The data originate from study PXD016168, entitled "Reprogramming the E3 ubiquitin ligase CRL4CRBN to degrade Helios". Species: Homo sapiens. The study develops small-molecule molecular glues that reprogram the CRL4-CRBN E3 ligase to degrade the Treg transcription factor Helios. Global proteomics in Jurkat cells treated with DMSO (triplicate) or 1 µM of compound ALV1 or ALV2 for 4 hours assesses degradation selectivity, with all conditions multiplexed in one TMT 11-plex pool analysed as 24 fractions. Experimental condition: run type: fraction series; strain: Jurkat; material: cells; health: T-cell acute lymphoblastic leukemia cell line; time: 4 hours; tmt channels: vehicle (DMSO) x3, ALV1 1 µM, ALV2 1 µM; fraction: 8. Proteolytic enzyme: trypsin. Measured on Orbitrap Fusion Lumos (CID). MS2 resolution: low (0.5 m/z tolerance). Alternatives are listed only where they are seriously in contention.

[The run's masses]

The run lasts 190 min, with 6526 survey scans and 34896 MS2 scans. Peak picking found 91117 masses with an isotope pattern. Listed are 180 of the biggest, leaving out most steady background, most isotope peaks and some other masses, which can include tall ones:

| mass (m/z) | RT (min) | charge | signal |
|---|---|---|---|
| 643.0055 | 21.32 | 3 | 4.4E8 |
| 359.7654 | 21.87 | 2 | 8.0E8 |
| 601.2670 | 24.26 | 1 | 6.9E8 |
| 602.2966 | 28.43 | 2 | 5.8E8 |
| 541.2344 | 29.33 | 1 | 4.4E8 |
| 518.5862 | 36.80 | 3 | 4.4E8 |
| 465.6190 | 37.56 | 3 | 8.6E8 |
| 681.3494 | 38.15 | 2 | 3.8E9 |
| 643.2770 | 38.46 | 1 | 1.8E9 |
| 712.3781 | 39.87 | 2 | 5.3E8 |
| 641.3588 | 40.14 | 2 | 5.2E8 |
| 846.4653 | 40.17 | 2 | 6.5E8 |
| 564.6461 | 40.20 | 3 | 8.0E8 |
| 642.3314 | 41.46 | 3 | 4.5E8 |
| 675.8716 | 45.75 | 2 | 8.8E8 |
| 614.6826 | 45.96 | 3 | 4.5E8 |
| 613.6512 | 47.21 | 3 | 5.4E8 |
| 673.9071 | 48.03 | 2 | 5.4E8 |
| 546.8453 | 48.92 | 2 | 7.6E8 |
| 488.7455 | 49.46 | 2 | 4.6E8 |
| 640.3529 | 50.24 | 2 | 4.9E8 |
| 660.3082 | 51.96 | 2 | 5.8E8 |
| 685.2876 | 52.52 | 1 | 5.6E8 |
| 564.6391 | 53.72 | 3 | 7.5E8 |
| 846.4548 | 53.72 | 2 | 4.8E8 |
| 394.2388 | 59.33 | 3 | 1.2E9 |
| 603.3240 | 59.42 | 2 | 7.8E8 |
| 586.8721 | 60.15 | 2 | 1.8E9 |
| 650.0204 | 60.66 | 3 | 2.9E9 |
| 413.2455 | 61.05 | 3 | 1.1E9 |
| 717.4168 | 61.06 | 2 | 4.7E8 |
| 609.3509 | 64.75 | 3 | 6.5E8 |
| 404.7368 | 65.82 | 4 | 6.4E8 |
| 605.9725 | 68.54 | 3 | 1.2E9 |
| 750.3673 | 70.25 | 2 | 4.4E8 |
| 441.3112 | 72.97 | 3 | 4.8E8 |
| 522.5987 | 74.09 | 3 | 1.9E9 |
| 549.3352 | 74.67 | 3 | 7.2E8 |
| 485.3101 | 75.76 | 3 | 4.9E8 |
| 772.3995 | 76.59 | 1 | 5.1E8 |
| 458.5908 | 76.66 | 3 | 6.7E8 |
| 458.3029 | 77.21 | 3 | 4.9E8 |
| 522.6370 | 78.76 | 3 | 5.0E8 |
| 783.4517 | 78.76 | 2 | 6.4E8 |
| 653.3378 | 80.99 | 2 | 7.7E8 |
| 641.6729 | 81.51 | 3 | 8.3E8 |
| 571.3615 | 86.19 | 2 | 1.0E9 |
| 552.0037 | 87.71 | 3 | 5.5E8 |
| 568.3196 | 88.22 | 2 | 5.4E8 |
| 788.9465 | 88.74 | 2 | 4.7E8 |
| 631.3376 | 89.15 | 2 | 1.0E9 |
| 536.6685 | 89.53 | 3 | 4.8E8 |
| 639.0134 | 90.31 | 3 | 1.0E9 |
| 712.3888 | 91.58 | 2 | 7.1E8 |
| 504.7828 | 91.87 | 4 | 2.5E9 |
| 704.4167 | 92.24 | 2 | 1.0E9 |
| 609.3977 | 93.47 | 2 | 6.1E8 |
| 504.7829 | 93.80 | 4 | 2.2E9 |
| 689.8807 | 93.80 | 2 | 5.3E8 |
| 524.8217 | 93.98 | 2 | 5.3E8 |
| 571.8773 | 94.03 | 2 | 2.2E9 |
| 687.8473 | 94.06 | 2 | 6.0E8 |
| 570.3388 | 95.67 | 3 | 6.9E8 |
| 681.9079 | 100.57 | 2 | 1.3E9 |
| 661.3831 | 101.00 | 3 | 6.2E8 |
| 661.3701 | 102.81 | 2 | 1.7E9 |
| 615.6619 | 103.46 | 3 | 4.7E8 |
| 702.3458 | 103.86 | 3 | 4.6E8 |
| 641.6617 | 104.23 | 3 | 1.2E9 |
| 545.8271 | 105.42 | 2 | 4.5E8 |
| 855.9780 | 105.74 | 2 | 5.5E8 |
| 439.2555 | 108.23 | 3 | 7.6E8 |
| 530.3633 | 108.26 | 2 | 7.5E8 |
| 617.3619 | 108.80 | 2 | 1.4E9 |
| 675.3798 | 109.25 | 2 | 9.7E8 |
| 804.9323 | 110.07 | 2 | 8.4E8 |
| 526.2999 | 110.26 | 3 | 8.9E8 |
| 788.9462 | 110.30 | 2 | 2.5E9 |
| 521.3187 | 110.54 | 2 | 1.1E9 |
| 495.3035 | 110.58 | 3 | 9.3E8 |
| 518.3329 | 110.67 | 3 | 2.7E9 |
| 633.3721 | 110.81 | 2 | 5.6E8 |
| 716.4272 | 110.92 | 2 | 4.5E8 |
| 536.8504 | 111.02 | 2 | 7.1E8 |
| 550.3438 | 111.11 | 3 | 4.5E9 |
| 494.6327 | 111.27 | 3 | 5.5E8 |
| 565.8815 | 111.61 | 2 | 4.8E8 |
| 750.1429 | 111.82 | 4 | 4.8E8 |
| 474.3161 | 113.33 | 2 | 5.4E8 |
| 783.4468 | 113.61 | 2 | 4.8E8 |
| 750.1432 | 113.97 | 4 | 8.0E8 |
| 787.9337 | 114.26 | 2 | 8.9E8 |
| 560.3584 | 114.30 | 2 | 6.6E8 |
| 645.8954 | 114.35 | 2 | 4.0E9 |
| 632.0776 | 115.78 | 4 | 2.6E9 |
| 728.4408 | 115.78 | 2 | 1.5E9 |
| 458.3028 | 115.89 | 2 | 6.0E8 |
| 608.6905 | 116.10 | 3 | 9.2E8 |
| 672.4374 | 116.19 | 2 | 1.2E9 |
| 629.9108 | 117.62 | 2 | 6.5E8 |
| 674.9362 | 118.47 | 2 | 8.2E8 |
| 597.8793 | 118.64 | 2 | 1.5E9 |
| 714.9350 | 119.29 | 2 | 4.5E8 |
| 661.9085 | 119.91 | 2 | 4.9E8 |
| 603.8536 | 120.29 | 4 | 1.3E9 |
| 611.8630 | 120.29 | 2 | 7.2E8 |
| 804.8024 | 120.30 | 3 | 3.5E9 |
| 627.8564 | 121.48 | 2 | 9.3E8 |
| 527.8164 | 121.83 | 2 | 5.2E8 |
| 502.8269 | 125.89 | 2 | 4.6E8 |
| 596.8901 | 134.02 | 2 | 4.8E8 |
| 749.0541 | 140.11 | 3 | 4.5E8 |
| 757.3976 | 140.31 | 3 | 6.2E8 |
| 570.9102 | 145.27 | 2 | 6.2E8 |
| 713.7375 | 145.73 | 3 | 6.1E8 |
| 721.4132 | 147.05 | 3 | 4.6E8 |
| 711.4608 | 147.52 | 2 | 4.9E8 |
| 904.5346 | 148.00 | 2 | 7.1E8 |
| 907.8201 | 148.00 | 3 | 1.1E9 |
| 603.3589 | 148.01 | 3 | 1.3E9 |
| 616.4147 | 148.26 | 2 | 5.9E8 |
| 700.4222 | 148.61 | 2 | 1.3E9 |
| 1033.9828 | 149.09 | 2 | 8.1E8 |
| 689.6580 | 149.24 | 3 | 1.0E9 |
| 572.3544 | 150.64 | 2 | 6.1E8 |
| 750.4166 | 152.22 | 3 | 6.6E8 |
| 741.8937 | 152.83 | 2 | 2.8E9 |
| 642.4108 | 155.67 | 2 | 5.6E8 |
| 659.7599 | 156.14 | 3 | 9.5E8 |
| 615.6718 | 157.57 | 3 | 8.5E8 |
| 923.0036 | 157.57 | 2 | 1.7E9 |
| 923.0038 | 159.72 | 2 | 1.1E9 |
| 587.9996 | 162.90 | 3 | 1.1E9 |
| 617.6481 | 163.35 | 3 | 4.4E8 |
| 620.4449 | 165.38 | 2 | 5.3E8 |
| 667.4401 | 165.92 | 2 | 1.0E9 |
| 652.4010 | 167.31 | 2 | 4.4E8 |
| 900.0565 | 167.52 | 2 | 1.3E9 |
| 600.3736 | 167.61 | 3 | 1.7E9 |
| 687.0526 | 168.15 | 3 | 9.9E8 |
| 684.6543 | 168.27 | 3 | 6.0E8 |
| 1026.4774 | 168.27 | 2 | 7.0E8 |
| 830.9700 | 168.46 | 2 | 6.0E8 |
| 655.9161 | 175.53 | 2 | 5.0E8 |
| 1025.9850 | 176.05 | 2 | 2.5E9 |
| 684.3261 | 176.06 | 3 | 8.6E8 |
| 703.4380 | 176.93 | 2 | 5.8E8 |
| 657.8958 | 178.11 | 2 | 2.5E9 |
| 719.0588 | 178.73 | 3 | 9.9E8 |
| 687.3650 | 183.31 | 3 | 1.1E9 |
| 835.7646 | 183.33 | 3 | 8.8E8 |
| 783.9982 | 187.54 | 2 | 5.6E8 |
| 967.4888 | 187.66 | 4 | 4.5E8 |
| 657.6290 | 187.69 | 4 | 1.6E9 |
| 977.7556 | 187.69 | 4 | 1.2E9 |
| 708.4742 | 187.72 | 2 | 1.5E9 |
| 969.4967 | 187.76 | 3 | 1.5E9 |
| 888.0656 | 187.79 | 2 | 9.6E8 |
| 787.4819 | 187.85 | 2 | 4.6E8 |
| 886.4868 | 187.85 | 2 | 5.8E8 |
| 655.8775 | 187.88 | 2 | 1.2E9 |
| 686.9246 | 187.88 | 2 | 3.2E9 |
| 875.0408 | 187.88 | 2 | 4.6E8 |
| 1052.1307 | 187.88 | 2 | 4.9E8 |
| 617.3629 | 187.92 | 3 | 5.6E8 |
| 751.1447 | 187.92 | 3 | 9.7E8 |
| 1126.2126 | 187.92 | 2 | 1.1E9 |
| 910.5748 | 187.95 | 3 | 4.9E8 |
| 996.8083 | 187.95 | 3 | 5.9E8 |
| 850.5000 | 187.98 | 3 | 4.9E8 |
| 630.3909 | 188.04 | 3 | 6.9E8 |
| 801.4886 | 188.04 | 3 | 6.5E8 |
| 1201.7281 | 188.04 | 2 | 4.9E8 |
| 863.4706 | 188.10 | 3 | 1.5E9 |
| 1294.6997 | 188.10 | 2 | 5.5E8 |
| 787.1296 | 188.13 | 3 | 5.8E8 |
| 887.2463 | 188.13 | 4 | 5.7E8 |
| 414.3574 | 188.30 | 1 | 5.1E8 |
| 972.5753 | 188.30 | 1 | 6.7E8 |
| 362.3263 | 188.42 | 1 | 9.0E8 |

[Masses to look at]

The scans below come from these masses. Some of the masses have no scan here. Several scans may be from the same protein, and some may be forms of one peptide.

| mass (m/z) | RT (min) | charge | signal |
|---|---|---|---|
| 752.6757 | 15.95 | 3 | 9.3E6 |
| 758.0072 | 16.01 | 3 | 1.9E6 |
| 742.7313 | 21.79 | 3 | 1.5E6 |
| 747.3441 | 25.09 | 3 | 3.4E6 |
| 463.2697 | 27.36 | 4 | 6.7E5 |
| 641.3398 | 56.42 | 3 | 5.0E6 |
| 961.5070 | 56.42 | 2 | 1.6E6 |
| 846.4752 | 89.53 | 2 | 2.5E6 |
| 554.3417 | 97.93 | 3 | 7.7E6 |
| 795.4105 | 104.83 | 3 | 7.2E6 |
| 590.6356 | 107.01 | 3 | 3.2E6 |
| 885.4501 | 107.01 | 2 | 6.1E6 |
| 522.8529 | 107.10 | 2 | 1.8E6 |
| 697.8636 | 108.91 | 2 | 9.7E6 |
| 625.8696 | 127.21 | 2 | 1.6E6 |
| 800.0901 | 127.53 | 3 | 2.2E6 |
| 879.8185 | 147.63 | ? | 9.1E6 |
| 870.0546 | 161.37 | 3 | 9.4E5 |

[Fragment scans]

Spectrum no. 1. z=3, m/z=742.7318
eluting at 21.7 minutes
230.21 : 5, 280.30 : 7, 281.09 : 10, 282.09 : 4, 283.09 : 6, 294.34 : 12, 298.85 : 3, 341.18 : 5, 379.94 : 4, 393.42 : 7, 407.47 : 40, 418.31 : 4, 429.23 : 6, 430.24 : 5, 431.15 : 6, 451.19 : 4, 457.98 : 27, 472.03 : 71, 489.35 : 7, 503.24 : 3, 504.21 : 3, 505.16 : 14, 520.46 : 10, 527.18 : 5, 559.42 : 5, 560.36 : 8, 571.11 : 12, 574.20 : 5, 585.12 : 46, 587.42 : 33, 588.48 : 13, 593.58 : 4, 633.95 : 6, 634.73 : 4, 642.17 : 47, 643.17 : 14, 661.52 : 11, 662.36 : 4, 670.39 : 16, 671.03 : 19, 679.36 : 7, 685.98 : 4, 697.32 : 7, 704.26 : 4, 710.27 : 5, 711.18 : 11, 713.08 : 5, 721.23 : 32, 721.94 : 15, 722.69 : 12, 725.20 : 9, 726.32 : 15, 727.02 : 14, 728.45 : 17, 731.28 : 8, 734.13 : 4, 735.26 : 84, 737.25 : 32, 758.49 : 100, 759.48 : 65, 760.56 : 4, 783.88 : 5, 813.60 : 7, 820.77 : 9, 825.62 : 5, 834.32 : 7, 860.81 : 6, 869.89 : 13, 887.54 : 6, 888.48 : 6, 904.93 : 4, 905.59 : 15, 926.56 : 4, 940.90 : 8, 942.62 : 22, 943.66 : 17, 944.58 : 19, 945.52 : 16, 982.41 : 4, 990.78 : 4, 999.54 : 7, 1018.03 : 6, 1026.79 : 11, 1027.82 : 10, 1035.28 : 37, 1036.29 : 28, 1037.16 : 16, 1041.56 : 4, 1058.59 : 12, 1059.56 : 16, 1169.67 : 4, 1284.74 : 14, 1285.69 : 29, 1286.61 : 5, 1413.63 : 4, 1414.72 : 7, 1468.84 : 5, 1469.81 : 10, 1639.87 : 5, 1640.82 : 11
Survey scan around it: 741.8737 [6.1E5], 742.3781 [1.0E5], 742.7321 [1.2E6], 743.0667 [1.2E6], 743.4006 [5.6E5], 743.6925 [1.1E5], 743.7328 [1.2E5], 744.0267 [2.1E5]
Fragment ions:
y4	418.31
y5	489.35
y6	560.36
y6 2+	281.09
y8	758.49
y8 2+	379.94
y9	887.54
y10	944.58
y11	1058.59
y13	1284.74
y14	1413.63
y16	1639.87
y16 2+	820.77
b1	587.42
b1 2+	294.34
b3	813.60
b3 2+	407.47
b4	942.62
b4 2+	472.03
b5 2+	520.46
b6 2+	585.12
b7 2+	642.17
b8 2+	670.39
b9	1468.84
b9 2+	735.26
b12 2+	869.89
b13 2+	904.93
b16 2+	1026.79
y10-H2O	926.56
y11-NH3	1041.56
a1	559.42
y7 or b8-H2O 2+	661.52
b1 isotope	588.48
b4 isotope	943.66
Best match: [TMT6plex]-K[TMT6plex]PEEPENGEPTAAATAR - confident
Source protein: PWWP domain-containing protein 2B (PWWP2B, Q6NUJ5)

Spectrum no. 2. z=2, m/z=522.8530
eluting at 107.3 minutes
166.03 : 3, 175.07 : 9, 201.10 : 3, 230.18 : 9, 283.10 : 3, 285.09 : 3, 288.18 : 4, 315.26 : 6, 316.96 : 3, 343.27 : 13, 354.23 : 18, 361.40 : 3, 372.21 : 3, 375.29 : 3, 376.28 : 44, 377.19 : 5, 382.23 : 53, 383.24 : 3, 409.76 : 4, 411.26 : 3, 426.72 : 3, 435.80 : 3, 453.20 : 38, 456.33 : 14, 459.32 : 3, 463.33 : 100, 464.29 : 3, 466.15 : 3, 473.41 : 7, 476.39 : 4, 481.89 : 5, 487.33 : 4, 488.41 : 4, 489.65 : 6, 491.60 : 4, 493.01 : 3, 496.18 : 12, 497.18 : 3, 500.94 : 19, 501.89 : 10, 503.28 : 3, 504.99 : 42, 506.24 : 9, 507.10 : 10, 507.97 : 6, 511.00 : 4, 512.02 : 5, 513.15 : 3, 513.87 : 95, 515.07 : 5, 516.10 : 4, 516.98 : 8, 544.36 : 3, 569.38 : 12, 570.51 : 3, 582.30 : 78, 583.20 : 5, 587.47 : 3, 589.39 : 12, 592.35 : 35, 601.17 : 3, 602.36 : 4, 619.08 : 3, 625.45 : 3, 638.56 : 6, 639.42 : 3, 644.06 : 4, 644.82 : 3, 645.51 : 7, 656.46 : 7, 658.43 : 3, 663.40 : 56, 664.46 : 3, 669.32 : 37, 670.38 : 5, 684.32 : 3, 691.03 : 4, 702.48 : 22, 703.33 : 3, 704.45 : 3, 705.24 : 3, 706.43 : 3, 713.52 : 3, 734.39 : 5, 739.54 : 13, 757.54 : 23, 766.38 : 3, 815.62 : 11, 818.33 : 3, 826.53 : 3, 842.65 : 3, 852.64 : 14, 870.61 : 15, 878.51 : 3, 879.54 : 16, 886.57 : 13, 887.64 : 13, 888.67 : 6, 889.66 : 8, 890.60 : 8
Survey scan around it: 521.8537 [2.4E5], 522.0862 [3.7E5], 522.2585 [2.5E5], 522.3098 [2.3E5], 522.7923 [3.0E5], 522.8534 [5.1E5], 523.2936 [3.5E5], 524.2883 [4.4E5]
Fragment ions:
y1	175.07
y2	288.18
y4	476.39
y5	589.39
y6	702.48
b1	343.27
b2	456.33
b3	569.38
b4	656.46
b5	757.54
b6	870.61
y3-NH3	372.21
y4-NH3	459.32
b4-H2O	638.56
b5-H2O	739.54
b6-H2O	852.64
a1	315.26
parent-H2O 2+	513.87
b3 isotope	570.51
b4-H2O isotope	639.42
y6 isotope	703.33
Best match: [TMT6plex]-LILSTIR - likely; [TMT6plex]-LLLSTLR - unlikely
Source protein: PWWP domain-containing protein 2B (PWWP2B, Q6NUJ5) (or a close relative), if the peptide is right

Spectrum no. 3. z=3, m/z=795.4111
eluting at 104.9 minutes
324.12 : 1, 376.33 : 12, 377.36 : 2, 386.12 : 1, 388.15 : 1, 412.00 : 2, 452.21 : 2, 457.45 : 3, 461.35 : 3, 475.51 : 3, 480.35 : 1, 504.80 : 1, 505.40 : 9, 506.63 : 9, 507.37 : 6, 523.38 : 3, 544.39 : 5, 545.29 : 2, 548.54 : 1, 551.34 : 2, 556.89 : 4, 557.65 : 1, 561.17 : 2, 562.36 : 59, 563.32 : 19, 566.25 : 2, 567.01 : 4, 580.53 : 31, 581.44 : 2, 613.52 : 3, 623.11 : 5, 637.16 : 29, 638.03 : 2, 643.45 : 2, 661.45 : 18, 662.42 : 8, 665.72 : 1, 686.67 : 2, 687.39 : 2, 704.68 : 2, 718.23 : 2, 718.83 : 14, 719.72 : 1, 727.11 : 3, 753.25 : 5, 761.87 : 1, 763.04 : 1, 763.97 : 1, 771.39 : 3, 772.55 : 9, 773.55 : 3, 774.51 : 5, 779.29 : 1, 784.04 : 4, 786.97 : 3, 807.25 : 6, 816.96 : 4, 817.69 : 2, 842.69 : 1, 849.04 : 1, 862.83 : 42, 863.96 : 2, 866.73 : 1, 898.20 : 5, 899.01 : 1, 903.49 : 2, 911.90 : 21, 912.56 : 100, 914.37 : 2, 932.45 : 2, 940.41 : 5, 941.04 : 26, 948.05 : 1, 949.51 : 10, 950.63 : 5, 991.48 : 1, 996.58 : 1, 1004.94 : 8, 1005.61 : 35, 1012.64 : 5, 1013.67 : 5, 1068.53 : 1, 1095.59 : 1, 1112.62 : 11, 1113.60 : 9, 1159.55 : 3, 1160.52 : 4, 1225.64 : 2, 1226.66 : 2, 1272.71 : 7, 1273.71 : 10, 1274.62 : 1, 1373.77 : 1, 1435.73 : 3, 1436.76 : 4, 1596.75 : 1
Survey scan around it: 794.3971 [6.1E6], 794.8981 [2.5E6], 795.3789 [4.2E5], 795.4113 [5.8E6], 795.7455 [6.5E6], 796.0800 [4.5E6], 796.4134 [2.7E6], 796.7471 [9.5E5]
Fragment ions:
y1	376.33
y2	505.40
y3	562.36
y4	661.45
y6	949.51
y6 2+	475.51
y7	1112.62
y7 2+	556.89
y8	1225.64
y8 2+	613.52
b6 2+	457.45
b7	1012.64
b8	1159.55
b8 2+	580.53
b9	1272.71
b9 2+	637.16
b10	1435.73
b10 2+	718.83
b12 2+	862.83
b13 2+	911.90
b14 2+	940.41
b15 2+	1004.94
y3-H2O	544.39
y4-H2O	643.45
y5-NH3	772.55
y3-H2O isotope	545.29
y3 isotope	563.32
y4 isotope	662.42
y5-NH3 isotope	773.55
y6 isotope	950.63
y7 isotope	1113.60
y8 isotope	1226.66
Best match: [TMT6plex]-HISEGC[Carbamidomethyl]VFIYC[Carbamidomethyl]QVGEK[TMT6plex] - confident
Source protein: Thioredoxin domain-containing protein 17 (TXNDC17, Q9BRA2)

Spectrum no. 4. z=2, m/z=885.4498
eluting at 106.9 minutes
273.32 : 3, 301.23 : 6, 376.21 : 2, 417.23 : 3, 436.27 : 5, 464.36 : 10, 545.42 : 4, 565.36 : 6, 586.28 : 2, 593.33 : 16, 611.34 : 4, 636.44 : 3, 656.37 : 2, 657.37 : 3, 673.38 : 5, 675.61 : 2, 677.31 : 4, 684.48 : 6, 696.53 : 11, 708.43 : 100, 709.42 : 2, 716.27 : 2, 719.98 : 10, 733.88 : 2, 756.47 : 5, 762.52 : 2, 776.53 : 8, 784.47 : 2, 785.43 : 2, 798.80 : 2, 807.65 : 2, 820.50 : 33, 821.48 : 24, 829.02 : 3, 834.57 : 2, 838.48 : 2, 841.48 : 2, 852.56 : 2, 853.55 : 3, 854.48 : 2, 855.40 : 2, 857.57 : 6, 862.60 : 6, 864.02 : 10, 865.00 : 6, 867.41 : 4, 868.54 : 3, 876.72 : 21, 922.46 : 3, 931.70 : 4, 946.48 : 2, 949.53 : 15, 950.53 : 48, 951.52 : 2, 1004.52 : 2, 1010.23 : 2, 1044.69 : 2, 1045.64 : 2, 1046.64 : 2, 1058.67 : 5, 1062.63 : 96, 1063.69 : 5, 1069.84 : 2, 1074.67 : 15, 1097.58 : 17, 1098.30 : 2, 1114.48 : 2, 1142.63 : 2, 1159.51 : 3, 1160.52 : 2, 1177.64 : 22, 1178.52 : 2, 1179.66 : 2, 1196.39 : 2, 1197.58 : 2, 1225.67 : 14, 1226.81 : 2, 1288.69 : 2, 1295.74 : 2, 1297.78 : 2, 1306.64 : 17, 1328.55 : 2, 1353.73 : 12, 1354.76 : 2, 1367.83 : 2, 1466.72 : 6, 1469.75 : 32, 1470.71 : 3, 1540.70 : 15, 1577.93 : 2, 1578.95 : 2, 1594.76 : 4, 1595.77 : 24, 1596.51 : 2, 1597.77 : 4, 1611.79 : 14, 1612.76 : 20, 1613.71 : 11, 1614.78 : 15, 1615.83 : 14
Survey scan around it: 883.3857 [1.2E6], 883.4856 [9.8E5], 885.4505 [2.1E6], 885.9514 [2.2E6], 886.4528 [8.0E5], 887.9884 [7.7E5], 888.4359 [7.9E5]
Fragment ions:
y3	417.23
y4	545.42
y5	673.38
y6	820.50
y7	949.53
y8	1062.63
y9	1177.64
y10	1306.64
y11	1469.75
b1	301.23
b2	464.36
b3	593.33
b4	708.43
b5	821.48
b6	950.53
b7	1097.58
b8	1225.67
b9	1353.73
b10	1466.72
b11	1595.77
y8-NH3	1045.64
y10-H2O	1288.69
a1	273.32
a2	436.27
a3	565.36
parent-H2O 2+	876.72
b4 isotope	709.42
b6 isotope	951.52
y8 isotope	1063.69
y9 isotope	1178.52
b8 isotope	1226.81
b9 isotope	1354.76
y11 isotope	1470.71
Best match: [TMT6plex]-AYEDLEFQQLER - confident
Source protein: Pleckstrin homology-like domain family B member 3 (PHLDB3, Q6NSJ2)

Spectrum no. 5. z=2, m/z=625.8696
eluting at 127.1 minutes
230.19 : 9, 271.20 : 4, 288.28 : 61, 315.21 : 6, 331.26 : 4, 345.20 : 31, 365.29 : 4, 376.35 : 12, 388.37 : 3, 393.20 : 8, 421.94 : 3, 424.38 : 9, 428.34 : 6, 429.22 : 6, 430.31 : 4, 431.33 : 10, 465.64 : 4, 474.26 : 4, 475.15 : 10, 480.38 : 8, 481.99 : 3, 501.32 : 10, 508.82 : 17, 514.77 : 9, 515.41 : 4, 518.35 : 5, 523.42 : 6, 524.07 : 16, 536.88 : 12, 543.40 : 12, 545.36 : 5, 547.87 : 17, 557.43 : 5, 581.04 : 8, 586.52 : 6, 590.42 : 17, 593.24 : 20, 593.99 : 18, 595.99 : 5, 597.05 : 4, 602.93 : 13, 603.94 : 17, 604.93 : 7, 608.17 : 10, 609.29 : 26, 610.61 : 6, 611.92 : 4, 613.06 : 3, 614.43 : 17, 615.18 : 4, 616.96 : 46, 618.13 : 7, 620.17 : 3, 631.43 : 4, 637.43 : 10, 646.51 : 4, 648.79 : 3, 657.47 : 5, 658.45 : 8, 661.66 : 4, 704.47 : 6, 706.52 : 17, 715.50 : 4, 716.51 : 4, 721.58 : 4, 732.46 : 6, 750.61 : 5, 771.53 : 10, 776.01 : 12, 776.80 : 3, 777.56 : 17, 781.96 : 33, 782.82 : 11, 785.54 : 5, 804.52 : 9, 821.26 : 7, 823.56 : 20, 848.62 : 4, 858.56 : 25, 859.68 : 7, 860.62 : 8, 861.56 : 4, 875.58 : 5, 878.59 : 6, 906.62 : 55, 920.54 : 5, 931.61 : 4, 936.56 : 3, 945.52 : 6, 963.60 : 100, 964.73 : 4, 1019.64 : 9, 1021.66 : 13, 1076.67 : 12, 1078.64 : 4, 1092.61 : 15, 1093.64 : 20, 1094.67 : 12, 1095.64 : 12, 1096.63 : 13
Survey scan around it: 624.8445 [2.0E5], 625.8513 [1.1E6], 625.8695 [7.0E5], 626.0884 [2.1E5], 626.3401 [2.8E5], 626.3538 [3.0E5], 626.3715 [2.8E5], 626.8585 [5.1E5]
Fragment ions:
y3	345.20
y4	474.26
y5	545.36
y6	658.45
y7	771.53
y8	858.56
b1	393.20
b2	480.38
b4	706.52
b5	777.56
b6	906.62
b7	1019.64
b8	1076.67
a1	365.29
a6	878.59
parent-H2O 2+	616.96
y8 isotope	859.68
Best match: [TMT6plex]-YSLLAEIGR - confident
Source protein: Serine/threonine-protein kinase 35 (STK35, Q8TDR2)

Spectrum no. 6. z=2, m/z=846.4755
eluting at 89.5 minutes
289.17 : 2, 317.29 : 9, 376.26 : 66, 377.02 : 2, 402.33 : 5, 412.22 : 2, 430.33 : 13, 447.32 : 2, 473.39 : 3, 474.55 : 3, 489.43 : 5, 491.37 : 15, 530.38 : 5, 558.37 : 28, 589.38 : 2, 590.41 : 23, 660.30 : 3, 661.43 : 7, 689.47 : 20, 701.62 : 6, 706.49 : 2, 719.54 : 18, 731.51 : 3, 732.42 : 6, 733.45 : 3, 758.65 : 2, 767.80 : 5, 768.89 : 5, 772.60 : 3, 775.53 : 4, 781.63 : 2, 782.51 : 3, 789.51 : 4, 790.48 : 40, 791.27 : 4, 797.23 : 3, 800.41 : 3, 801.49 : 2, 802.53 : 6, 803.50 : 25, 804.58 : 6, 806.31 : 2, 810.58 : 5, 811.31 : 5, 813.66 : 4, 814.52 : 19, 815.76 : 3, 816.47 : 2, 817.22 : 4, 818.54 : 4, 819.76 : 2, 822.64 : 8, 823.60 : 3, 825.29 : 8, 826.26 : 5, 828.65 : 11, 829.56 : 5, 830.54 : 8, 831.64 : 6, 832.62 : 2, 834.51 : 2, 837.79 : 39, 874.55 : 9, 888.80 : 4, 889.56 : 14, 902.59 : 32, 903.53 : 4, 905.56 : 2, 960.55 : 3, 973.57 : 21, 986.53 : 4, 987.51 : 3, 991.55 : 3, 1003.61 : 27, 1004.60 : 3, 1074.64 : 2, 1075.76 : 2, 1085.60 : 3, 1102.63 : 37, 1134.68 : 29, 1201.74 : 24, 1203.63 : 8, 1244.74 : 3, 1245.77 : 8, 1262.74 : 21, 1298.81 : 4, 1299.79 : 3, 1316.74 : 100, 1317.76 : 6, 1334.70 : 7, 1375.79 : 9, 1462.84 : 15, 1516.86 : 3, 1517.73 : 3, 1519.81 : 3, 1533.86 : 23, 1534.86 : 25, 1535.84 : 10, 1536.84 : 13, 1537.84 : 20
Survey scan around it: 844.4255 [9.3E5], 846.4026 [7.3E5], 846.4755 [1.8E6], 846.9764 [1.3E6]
Fragment ions:
y1	376.26
y2	491.37
y3	590.41
y4	719.54
y5	790.48
y6	889.56
y7	1003.61
y8	1134.68
y9	1262.74
y10	1375.79
b1	317.29
b2	430.33
b3	558.37
b4	689.47
b5	803.50
b6	902.59
b7	973.57
b8	1102.63
b9	1201.74
b10	1316.74
y2-H2O	473.39
y9-H2O	1244.74
y9-NH3	1245.77
b8-NH3	1085.60
b10-H2O	1298.81
a1	289.17
a2	402.33
a3	530.38
a4	661.43
a5	775.53
a6	874.55
a8	1074.64
parent-H2O 2+	837.79
b5 isotope	804.58
b6 isotope	903.53
y7 isotope	1004.60
b10 isotope	1317.76
Best match: [TMT6plex]-SIQMNVAEVDK[TMT6plex] - confident
Source protein: Small ribosomal subunit protein eS21 (RPS21, P63220)

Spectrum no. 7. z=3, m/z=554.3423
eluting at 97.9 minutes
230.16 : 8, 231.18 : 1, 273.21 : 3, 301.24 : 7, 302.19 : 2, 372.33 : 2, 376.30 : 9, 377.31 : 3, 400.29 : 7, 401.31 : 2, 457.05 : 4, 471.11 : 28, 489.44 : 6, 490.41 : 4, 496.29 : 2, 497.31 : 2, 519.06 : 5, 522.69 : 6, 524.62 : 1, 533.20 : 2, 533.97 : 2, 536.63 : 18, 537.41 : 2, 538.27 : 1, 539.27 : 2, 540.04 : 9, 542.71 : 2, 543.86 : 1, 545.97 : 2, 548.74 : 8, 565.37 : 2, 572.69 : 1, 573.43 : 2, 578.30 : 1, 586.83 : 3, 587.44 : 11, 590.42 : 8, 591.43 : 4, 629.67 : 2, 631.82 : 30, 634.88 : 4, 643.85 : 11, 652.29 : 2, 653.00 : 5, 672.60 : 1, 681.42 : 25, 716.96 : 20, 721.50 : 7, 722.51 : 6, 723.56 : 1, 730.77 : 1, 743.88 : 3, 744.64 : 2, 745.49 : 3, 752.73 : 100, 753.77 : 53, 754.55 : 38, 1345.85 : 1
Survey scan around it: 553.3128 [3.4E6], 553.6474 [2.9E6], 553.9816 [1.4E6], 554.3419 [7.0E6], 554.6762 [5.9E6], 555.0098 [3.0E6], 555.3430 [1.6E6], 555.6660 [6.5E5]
Fragment ions:
y1	376.30
y2	489.44
y3	590.42
y6 2+	471.11
y9 2+	631.82
y10 2+	681.42
b4	496.29
b6	721.50
b9 2+	536.63
b10 2+	586.83
b11 2+	643.85
y1 isotope	377.31
Best match: LWVPQPPPRTIK[TMT6plex] - confident
Source protein: PWWP domain-containing protein 2B (PWWP2B, Q6NUJ5)

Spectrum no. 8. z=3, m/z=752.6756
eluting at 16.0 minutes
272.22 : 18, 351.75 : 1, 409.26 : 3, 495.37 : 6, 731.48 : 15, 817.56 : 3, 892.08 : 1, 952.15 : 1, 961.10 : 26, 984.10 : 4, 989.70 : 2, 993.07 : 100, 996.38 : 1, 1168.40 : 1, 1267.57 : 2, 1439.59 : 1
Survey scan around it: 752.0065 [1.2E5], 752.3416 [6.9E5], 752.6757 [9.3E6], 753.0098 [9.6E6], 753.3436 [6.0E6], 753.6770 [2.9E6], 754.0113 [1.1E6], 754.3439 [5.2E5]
Fragment ions:
y2	272.22
y12	1267.57
y14	1439.59
b3	817.56
b3 2+	409.26
b5	989.70
b5 2+	495.37
b15 2+	993.07
b15-H2O 2+	984.10
Best match: [TMT6plex]-K[TMT6plex]DDGDSMC[Carbamidomethyl]GGPGM[Oxidation]SDPR - possible; [TMT6plex]-K[TMT6plex]DDGDSM[Oxidation]C[Carbamidomethyl]GGPGMSDPR - unlikely
Source protein: CLIP-associating protein 2 (CLASP2, O75122)

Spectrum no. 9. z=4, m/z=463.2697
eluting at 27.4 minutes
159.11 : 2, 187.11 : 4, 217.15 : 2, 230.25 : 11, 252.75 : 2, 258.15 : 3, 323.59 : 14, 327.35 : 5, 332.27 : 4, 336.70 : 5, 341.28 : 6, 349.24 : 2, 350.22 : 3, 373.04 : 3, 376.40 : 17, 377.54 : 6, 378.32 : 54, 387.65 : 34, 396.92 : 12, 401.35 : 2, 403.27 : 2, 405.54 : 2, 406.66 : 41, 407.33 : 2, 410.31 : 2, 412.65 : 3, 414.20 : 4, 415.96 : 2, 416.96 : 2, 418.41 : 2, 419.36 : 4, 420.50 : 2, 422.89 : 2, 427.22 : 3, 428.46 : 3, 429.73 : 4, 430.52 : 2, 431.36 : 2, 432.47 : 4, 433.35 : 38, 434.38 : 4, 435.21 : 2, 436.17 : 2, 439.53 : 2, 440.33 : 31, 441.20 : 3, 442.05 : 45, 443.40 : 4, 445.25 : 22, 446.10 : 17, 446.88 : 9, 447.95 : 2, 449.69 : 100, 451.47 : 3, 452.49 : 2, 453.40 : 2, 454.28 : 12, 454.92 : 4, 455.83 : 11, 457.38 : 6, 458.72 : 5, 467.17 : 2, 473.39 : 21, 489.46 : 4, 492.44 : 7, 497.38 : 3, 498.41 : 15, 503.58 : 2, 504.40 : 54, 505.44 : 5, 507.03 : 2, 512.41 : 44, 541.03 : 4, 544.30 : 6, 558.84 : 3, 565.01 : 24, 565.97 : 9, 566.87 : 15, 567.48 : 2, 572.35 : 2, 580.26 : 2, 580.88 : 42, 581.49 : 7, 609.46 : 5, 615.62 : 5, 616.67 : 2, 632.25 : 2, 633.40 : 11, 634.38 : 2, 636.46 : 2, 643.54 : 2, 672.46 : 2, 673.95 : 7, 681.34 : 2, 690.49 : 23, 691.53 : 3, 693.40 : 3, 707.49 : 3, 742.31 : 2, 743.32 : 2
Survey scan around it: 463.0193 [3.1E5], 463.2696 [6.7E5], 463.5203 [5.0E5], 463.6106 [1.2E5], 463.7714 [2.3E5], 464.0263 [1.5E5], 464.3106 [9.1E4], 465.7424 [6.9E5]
Fragment ions:
y1	376.40
y2	433.35
y3	504.40
y4	633.40
y5	690.49
b3 2+	455.83
b4 2+	512.41
b5 2+	580.88
b5 3+	387.65
b6 3+	406.66
b7 3+	449.69
b8 3+	473.39
y1 isotope	377.54
y2 isotope	434.38
y3 isotope	505.44
y4 isotope	634.38
y5 isotope	691.53
Best match: [TMT6plex]-K[TMT6plex]YC[Carbamidomethyl]LHGEAGK[TMT6plex] - confident
Source protein: Sister chromatid cohesion protein PDS5 homolog A (PDS5A, Q29RF7)

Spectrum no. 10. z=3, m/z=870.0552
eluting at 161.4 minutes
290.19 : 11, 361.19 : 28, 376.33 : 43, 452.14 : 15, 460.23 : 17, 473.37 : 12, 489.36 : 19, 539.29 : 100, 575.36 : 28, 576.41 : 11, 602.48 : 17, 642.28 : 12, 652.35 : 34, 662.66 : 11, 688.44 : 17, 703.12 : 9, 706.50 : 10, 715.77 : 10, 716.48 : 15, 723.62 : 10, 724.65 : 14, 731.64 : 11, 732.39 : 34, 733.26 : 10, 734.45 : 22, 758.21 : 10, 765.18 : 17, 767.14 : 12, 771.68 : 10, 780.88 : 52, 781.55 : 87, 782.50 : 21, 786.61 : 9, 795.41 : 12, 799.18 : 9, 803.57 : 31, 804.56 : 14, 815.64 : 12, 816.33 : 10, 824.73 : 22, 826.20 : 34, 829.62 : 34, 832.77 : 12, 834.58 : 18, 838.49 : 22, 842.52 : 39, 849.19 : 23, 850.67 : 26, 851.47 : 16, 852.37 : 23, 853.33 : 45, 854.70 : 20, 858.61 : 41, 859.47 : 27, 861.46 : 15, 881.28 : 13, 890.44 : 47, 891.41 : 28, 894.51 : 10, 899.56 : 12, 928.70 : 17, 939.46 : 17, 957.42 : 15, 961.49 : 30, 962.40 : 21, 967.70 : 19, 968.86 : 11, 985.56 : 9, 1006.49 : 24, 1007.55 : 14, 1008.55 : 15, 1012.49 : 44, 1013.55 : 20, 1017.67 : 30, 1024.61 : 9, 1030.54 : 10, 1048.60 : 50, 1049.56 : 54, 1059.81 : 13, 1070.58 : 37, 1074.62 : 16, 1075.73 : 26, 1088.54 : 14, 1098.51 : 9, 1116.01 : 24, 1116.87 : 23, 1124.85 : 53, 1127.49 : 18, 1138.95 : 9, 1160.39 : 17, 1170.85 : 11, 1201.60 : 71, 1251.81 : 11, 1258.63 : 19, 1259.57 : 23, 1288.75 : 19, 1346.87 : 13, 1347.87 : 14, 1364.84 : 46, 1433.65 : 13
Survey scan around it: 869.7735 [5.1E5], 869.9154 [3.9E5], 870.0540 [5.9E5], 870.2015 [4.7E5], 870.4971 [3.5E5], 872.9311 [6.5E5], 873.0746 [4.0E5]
Fragment ions:
y2	290.19
y3	361.19
y4	460.23
y5	575.36
y6	688.44
y7	803.57
y8	890.44
y9	961.49
y10	1048.60
b7	1012.49
b8	1127.49
b9	1258.63
b12 2+	780.88
b17 2+	1017.67
b19 2+	1124.85
y10-H2O	1030.54
b11-H2O 2+	706.50
b19-H3PO4 2+	1075.73
y5 isotope	576.41
y7 isotope	804.56
y8 isotope	891.41
y9 isotope	962.40
b7 isotope	1013.55
Best match: [TMT6plex]-SQS[Phospho]SSLLDMGNMSASDLDVADR - possible; [TMT6plex]-SQSS[Phospho]SLLDMGNMSASDLDVADR - unlikely; [TMT6plex]-SQSSS[Phospho]LLDMGNMSASDLDVADR - unlikely; [TMT6plex]-S[Phospho]QSSSLLDMGNMSASDLDVADR - unlikely
Source protein: Exocyst complex component 1 (EXOC1, Q9NV70)

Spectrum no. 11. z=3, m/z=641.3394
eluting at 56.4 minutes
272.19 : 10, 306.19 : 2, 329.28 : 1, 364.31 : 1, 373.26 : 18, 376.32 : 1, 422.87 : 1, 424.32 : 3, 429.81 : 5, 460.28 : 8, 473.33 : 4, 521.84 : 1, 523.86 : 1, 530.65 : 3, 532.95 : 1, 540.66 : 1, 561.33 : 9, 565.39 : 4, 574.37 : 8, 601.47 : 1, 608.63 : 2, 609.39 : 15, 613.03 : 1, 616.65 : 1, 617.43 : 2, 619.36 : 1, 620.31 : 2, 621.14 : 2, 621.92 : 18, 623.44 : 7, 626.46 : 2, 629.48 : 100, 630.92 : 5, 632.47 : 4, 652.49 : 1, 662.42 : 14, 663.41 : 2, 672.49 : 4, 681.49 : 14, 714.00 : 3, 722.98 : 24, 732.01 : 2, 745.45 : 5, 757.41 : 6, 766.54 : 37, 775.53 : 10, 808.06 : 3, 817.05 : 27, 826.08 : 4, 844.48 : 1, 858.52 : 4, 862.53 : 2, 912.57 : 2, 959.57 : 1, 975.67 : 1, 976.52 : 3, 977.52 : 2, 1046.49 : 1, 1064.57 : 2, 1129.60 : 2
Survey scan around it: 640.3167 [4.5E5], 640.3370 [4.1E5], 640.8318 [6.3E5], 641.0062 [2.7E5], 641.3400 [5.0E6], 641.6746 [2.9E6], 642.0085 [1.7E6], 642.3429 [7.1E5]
Fragment ions:
y2	272.19
y3	373.26
y4	460.28
y5	561.33
y6	662.42
y8	862.53
y10	1064.57
b6	745.45
b7	858.52
b8 2+	473.33
b10 2+	574.37
b11 2+	630.92
b12 2+	681.49
b13 2+	732.01
b15 2+	826.08
y7-H2O	757.41
b10-H2O 2+	565.39
b11-H2O 2+	621.92
b12-H2O 2+	672.49
b13-H2O 2+	722.98
b14-H2O 2+	766.54
b15-H2O 2+	817.05
y7 or b14 2+	775.53
y6 isotope	663.41
Best match: [TMT6plex]-SVANSGLSDSLTTSTPR - confident
Source protein: STE20-related kinase adapter protein alpha (STRADA, Q7RTN6)

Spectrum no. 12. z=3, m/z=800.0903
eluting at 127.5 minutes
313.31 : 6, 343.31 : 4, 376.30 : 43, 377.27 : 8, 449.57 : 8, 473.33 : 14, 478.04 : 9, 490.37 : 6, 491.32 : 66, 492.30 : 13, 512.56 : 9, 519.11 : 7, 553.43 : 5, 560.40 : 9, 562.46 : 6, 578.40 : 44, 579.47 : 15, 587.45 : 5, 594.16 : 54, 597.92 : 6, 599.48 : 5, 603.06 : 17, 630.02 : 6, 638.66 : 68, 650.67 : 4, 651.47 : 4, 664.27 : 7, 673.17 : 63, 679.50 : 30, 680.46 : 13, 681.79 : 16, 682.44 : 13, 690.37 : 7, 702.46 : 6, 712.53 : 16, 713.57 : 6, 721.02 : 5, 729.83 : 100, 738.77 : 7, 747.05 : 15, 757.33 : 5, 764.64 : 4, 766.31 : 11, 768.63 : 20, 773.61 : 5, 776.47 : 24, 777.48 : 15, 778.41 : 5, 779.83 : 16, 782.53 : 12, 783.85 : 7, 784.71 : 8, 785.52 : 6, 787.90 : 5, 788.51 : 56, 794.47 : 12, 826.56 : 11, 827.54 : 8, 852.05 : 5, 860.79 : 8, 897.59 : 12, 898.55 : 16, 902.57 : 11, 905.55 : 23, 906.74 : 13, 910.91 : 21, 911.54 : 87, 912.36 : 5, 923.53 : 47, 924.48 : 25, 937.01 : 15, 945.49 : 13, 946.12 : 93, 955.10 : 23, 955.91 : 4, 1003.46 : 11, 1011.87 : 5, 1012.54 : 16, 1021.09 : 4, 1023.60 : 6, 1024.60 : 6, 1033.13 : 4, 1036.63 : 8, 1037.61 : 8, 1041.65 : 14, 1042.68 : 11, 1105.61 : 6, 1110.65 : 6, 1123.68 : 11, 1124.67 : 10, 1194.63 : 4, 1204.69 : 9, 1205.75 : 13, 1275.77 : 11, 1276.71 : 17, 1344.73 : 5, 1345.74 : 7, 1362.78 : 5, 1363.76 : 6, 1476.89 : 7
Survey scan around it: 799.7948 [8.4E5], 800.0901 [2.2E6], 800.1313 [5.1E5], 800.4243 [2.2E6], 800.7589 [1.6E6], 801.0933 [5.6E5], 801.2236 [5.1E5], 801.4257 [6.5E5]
Fragment ions:
y1	376.30
y2	491.32
y3	578.40
y5	794.47
y6	923.53
y7	1036.63
y8	1123.68
y8 2+	562.46
y9	1194.63
y9 2+	597.92
b1	343.31
b5	599.48
b6	712.53
b7	826.56
b8	897.59
b10	1041.65
b11	1204.69
b11 2+	603.06
b12	1275.77
b12 2+	638.66
b13	1362.78
b13 2+	681.79
b16 2+	860.79
b17 2+	910.91
y2-H2O	473.33
y3-H2O	560.40
y5-H2O	776.47
y6-H2O	905.55
y8-H2O	1105.61
b10-H2O	1023.60
b10-H2O 2+	512.56
b11-H2O 2+	594.16
b13-H2O	1344.73
b13-NH3	1345.74
b13-H2O 2+	673.17
b18-H2O 2+	945.49
y4 or y10 2+	679.50
y1 isotope	377.27
y2 isotope	492.30
y3 isotope	579.47
b6 isotope	713.57
y6-H2O isotope	906.74
y6 isotope	924.48
b10 isotope	1042.68
Best match: [TMT6plex]-LGAGALNAGSYASLEDTSDK[TMT6plex] - confident
Source protein: CLIP-associating protein 2 (CLASP2, O75122)

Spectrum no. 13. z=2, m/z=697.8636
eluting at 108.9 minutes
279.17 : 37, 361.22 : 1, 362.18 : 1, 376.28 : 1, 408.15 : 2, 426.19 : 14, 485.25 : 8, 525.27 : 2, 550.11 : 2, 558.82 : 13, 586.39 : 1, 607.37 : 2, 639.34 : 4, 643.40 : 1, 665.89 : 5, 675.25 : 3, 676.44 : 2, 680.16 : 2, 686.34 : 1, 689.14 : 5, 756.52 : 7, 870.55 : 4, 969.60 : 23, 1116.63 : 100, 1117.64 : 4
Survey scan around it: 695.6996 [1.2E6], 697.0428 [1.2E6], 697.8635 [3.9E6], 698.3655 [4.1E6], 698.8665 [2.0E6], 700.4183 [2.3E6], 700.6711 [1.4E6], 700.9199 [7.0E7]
Fragment ions:
y2	279.17
y3	426.19
y4	525.27
y5	639.34
b4	586.39
b5	643.40
b6	756.52
b7	870.55
b8	969.60
b9	1116.63
y3-H2O	408.15
b9 isotope	1117.64
Best match: [TMT6plex]-AVDAGLNVM[Oxidation]PY - confident
Source protein: Cytoplasmic aconitate hydratase (ACO1, P21399)

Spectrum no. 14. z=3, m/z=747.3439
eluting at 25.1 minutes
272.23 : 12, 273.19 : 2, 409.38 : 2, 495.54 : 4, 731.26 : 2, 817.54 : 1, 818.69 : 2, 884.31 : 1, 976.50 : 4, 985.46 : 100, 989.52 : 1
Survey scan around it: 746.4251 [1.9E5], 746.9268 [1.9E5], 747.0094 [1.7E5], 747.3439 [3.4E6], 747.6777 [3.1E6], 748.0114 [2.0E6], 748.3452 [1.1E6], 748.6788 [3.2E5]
Fragment ions:
y2	272.23
b3	817.54
b5	989.52
b5 2+	495.54
Best match: [TMT6plex]-K[TMT6plex]DDGDSMC[Carbamidomethyl]GGPGMSDPR - probable
Source protein: CLIP-associating protein 2 (CLASP2, O75122)

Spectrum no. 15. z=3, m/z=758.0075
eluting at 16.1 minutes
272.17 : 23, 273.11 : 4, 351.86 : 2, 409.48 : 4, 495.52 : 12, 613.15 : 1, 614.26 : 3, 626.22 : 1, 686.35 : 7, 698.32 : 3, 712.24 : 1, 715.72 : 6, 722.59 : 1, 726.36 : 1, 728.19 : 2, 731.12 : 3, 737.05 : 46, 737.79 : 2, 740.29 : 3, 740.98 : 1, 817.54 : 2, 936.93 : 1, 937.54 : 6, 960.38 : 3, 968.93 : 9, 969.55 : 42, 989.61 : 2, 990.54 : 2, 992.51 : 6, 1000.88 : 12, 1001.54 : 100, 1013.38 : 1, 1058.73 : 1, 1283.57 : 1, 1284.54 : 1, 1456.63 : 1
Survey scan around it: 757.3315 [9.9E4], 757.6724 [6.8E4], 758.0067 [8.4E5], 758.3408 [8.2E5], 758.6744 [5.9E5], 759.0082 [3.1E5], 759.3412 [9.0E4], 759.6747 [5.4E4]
Relative to scan 14, this peptide measures about 31.99 Da heavier. Shared peaks include that scan's b3, b5, b5 2+ and y2.
Fragment ions:
y2	272.17
y12	1283.57
y14 2+	728.19
b2 2+	351.86
b3	817.54
b3 2+	409.48
b5	989.61
b5 2+	495.52
b15 2+	1000.88
b10-H2O 2+	740.29
b5 isotope	990.54
y12 isotope	1284.54
Best match: [TMT6plex]-K[TMT6plex]DDGDSM[Oxidation]C[Carbamidomethyl]GGPGM[Oxidation]SDPR - probable
Source protein: CLIP-associating protein 2 (CLASP2, O75122)

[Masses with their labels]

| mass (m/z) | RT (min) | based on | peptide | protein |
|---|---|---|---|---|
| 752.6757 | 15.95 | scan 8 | [TMT6plex]-K[TMT6plex]DDGDSMC[Carbamidomethyl]GGPGM[Oxidation]SDPR (site uncertain) | CLASP2 |
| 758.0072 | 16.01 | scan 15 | [TMT6plex]-K[TMT6plex]DDGDSM[Oxidation]C[Carbamidomethyl]GGPGM[Oxidation]SDPR | CLASP2 |
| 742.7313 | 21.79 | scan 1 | [TMT6plex]-K[TMT6plex]PEEPENGEPTAAATAR | PWWP2B |
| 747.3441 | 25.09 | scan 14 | [TMT6plex]-K[TMT6plex]DDGDSMC[Carbamidomethyl]GGPGMSDPR | CLASP2 |
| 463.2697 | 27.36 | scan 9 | [TMT6plex]-K[TMT6plex]YC[Carbamidomethyl]LHGEAGK[TMT6plex] | PDS5A |
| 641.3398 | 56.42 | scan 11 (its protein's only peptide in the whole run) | [TMT6plex]-SVANSGLSDSLTTSTPR | STRADA (rests on one peptide) |
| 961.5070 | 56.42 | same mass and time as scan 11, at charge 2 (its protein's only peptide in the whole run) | [TMT6plex]-SVANSGLSDSLTTSTPR | STRADA (rests on one peptide) |
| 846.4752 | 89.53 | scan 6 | [TMT6plex]-SIQMNVAEVDK[TMT6plex] | RPS21 |
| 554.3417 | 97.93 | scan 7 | LWVPQPPPRTIK[TMT6plex] | PWWP2B |
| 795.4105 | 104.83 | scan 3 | [TMT6plex]-HISEGC[Carbamidomethyl]VFIYC[Carbamidomethyl]QVGEK[TMT6plex] | TXNDC17 |
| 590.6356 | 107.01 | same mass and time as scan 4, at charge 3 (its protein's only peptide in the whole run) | [TMT6plex]-AYEDLEFQQLER | PHLDB3 (rests on one peptide) |
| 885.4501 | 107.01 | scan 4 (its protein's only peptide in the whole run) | [TMT6plex]-AYEDLEFQQLER | PHLDB3 (rests on one peptide) |
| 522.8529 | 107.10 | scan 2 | [TMT6plex]-LILSTIR (uncertain) | PWWP2B (or a close relative), if the peptide is right |
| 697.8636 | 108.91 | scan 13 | [TMT6plex]-AVDAGLNVM[Oxidation]PY | ACO1 |
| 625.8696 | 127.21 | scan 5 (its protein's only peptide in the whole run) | [TMT6plex]-YSLLAEIGR | STK35 (rests on one peptide) |
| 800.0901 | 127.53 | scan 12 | [TMT6plex]-LGAGALNAGSYASLEDTSDK[TMT6plex] | CLASP2 |
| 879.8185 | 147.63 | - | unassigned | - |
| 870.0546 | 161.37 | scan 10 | [TMT6plex]-SQS[Phospho]SSLLDMGNMSASDLDVADR (site uncertain) | EXOC1 |

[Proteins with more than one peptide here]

- Scans 1 and 7: 2 peptides of PWWP domain-containing protein 2B (PWWP2B, Q6NUJ5). These scans cover residues 138-149 and 214-230 of its 590 residues. Scan 2 may belong here too.
- Scans 8, 12, 14 and 15: 2 peptides of CLIP-associating protein 2 (CLASP2, O75122). These scans cover residues 395-414 and 969-985 of its 1294 residues.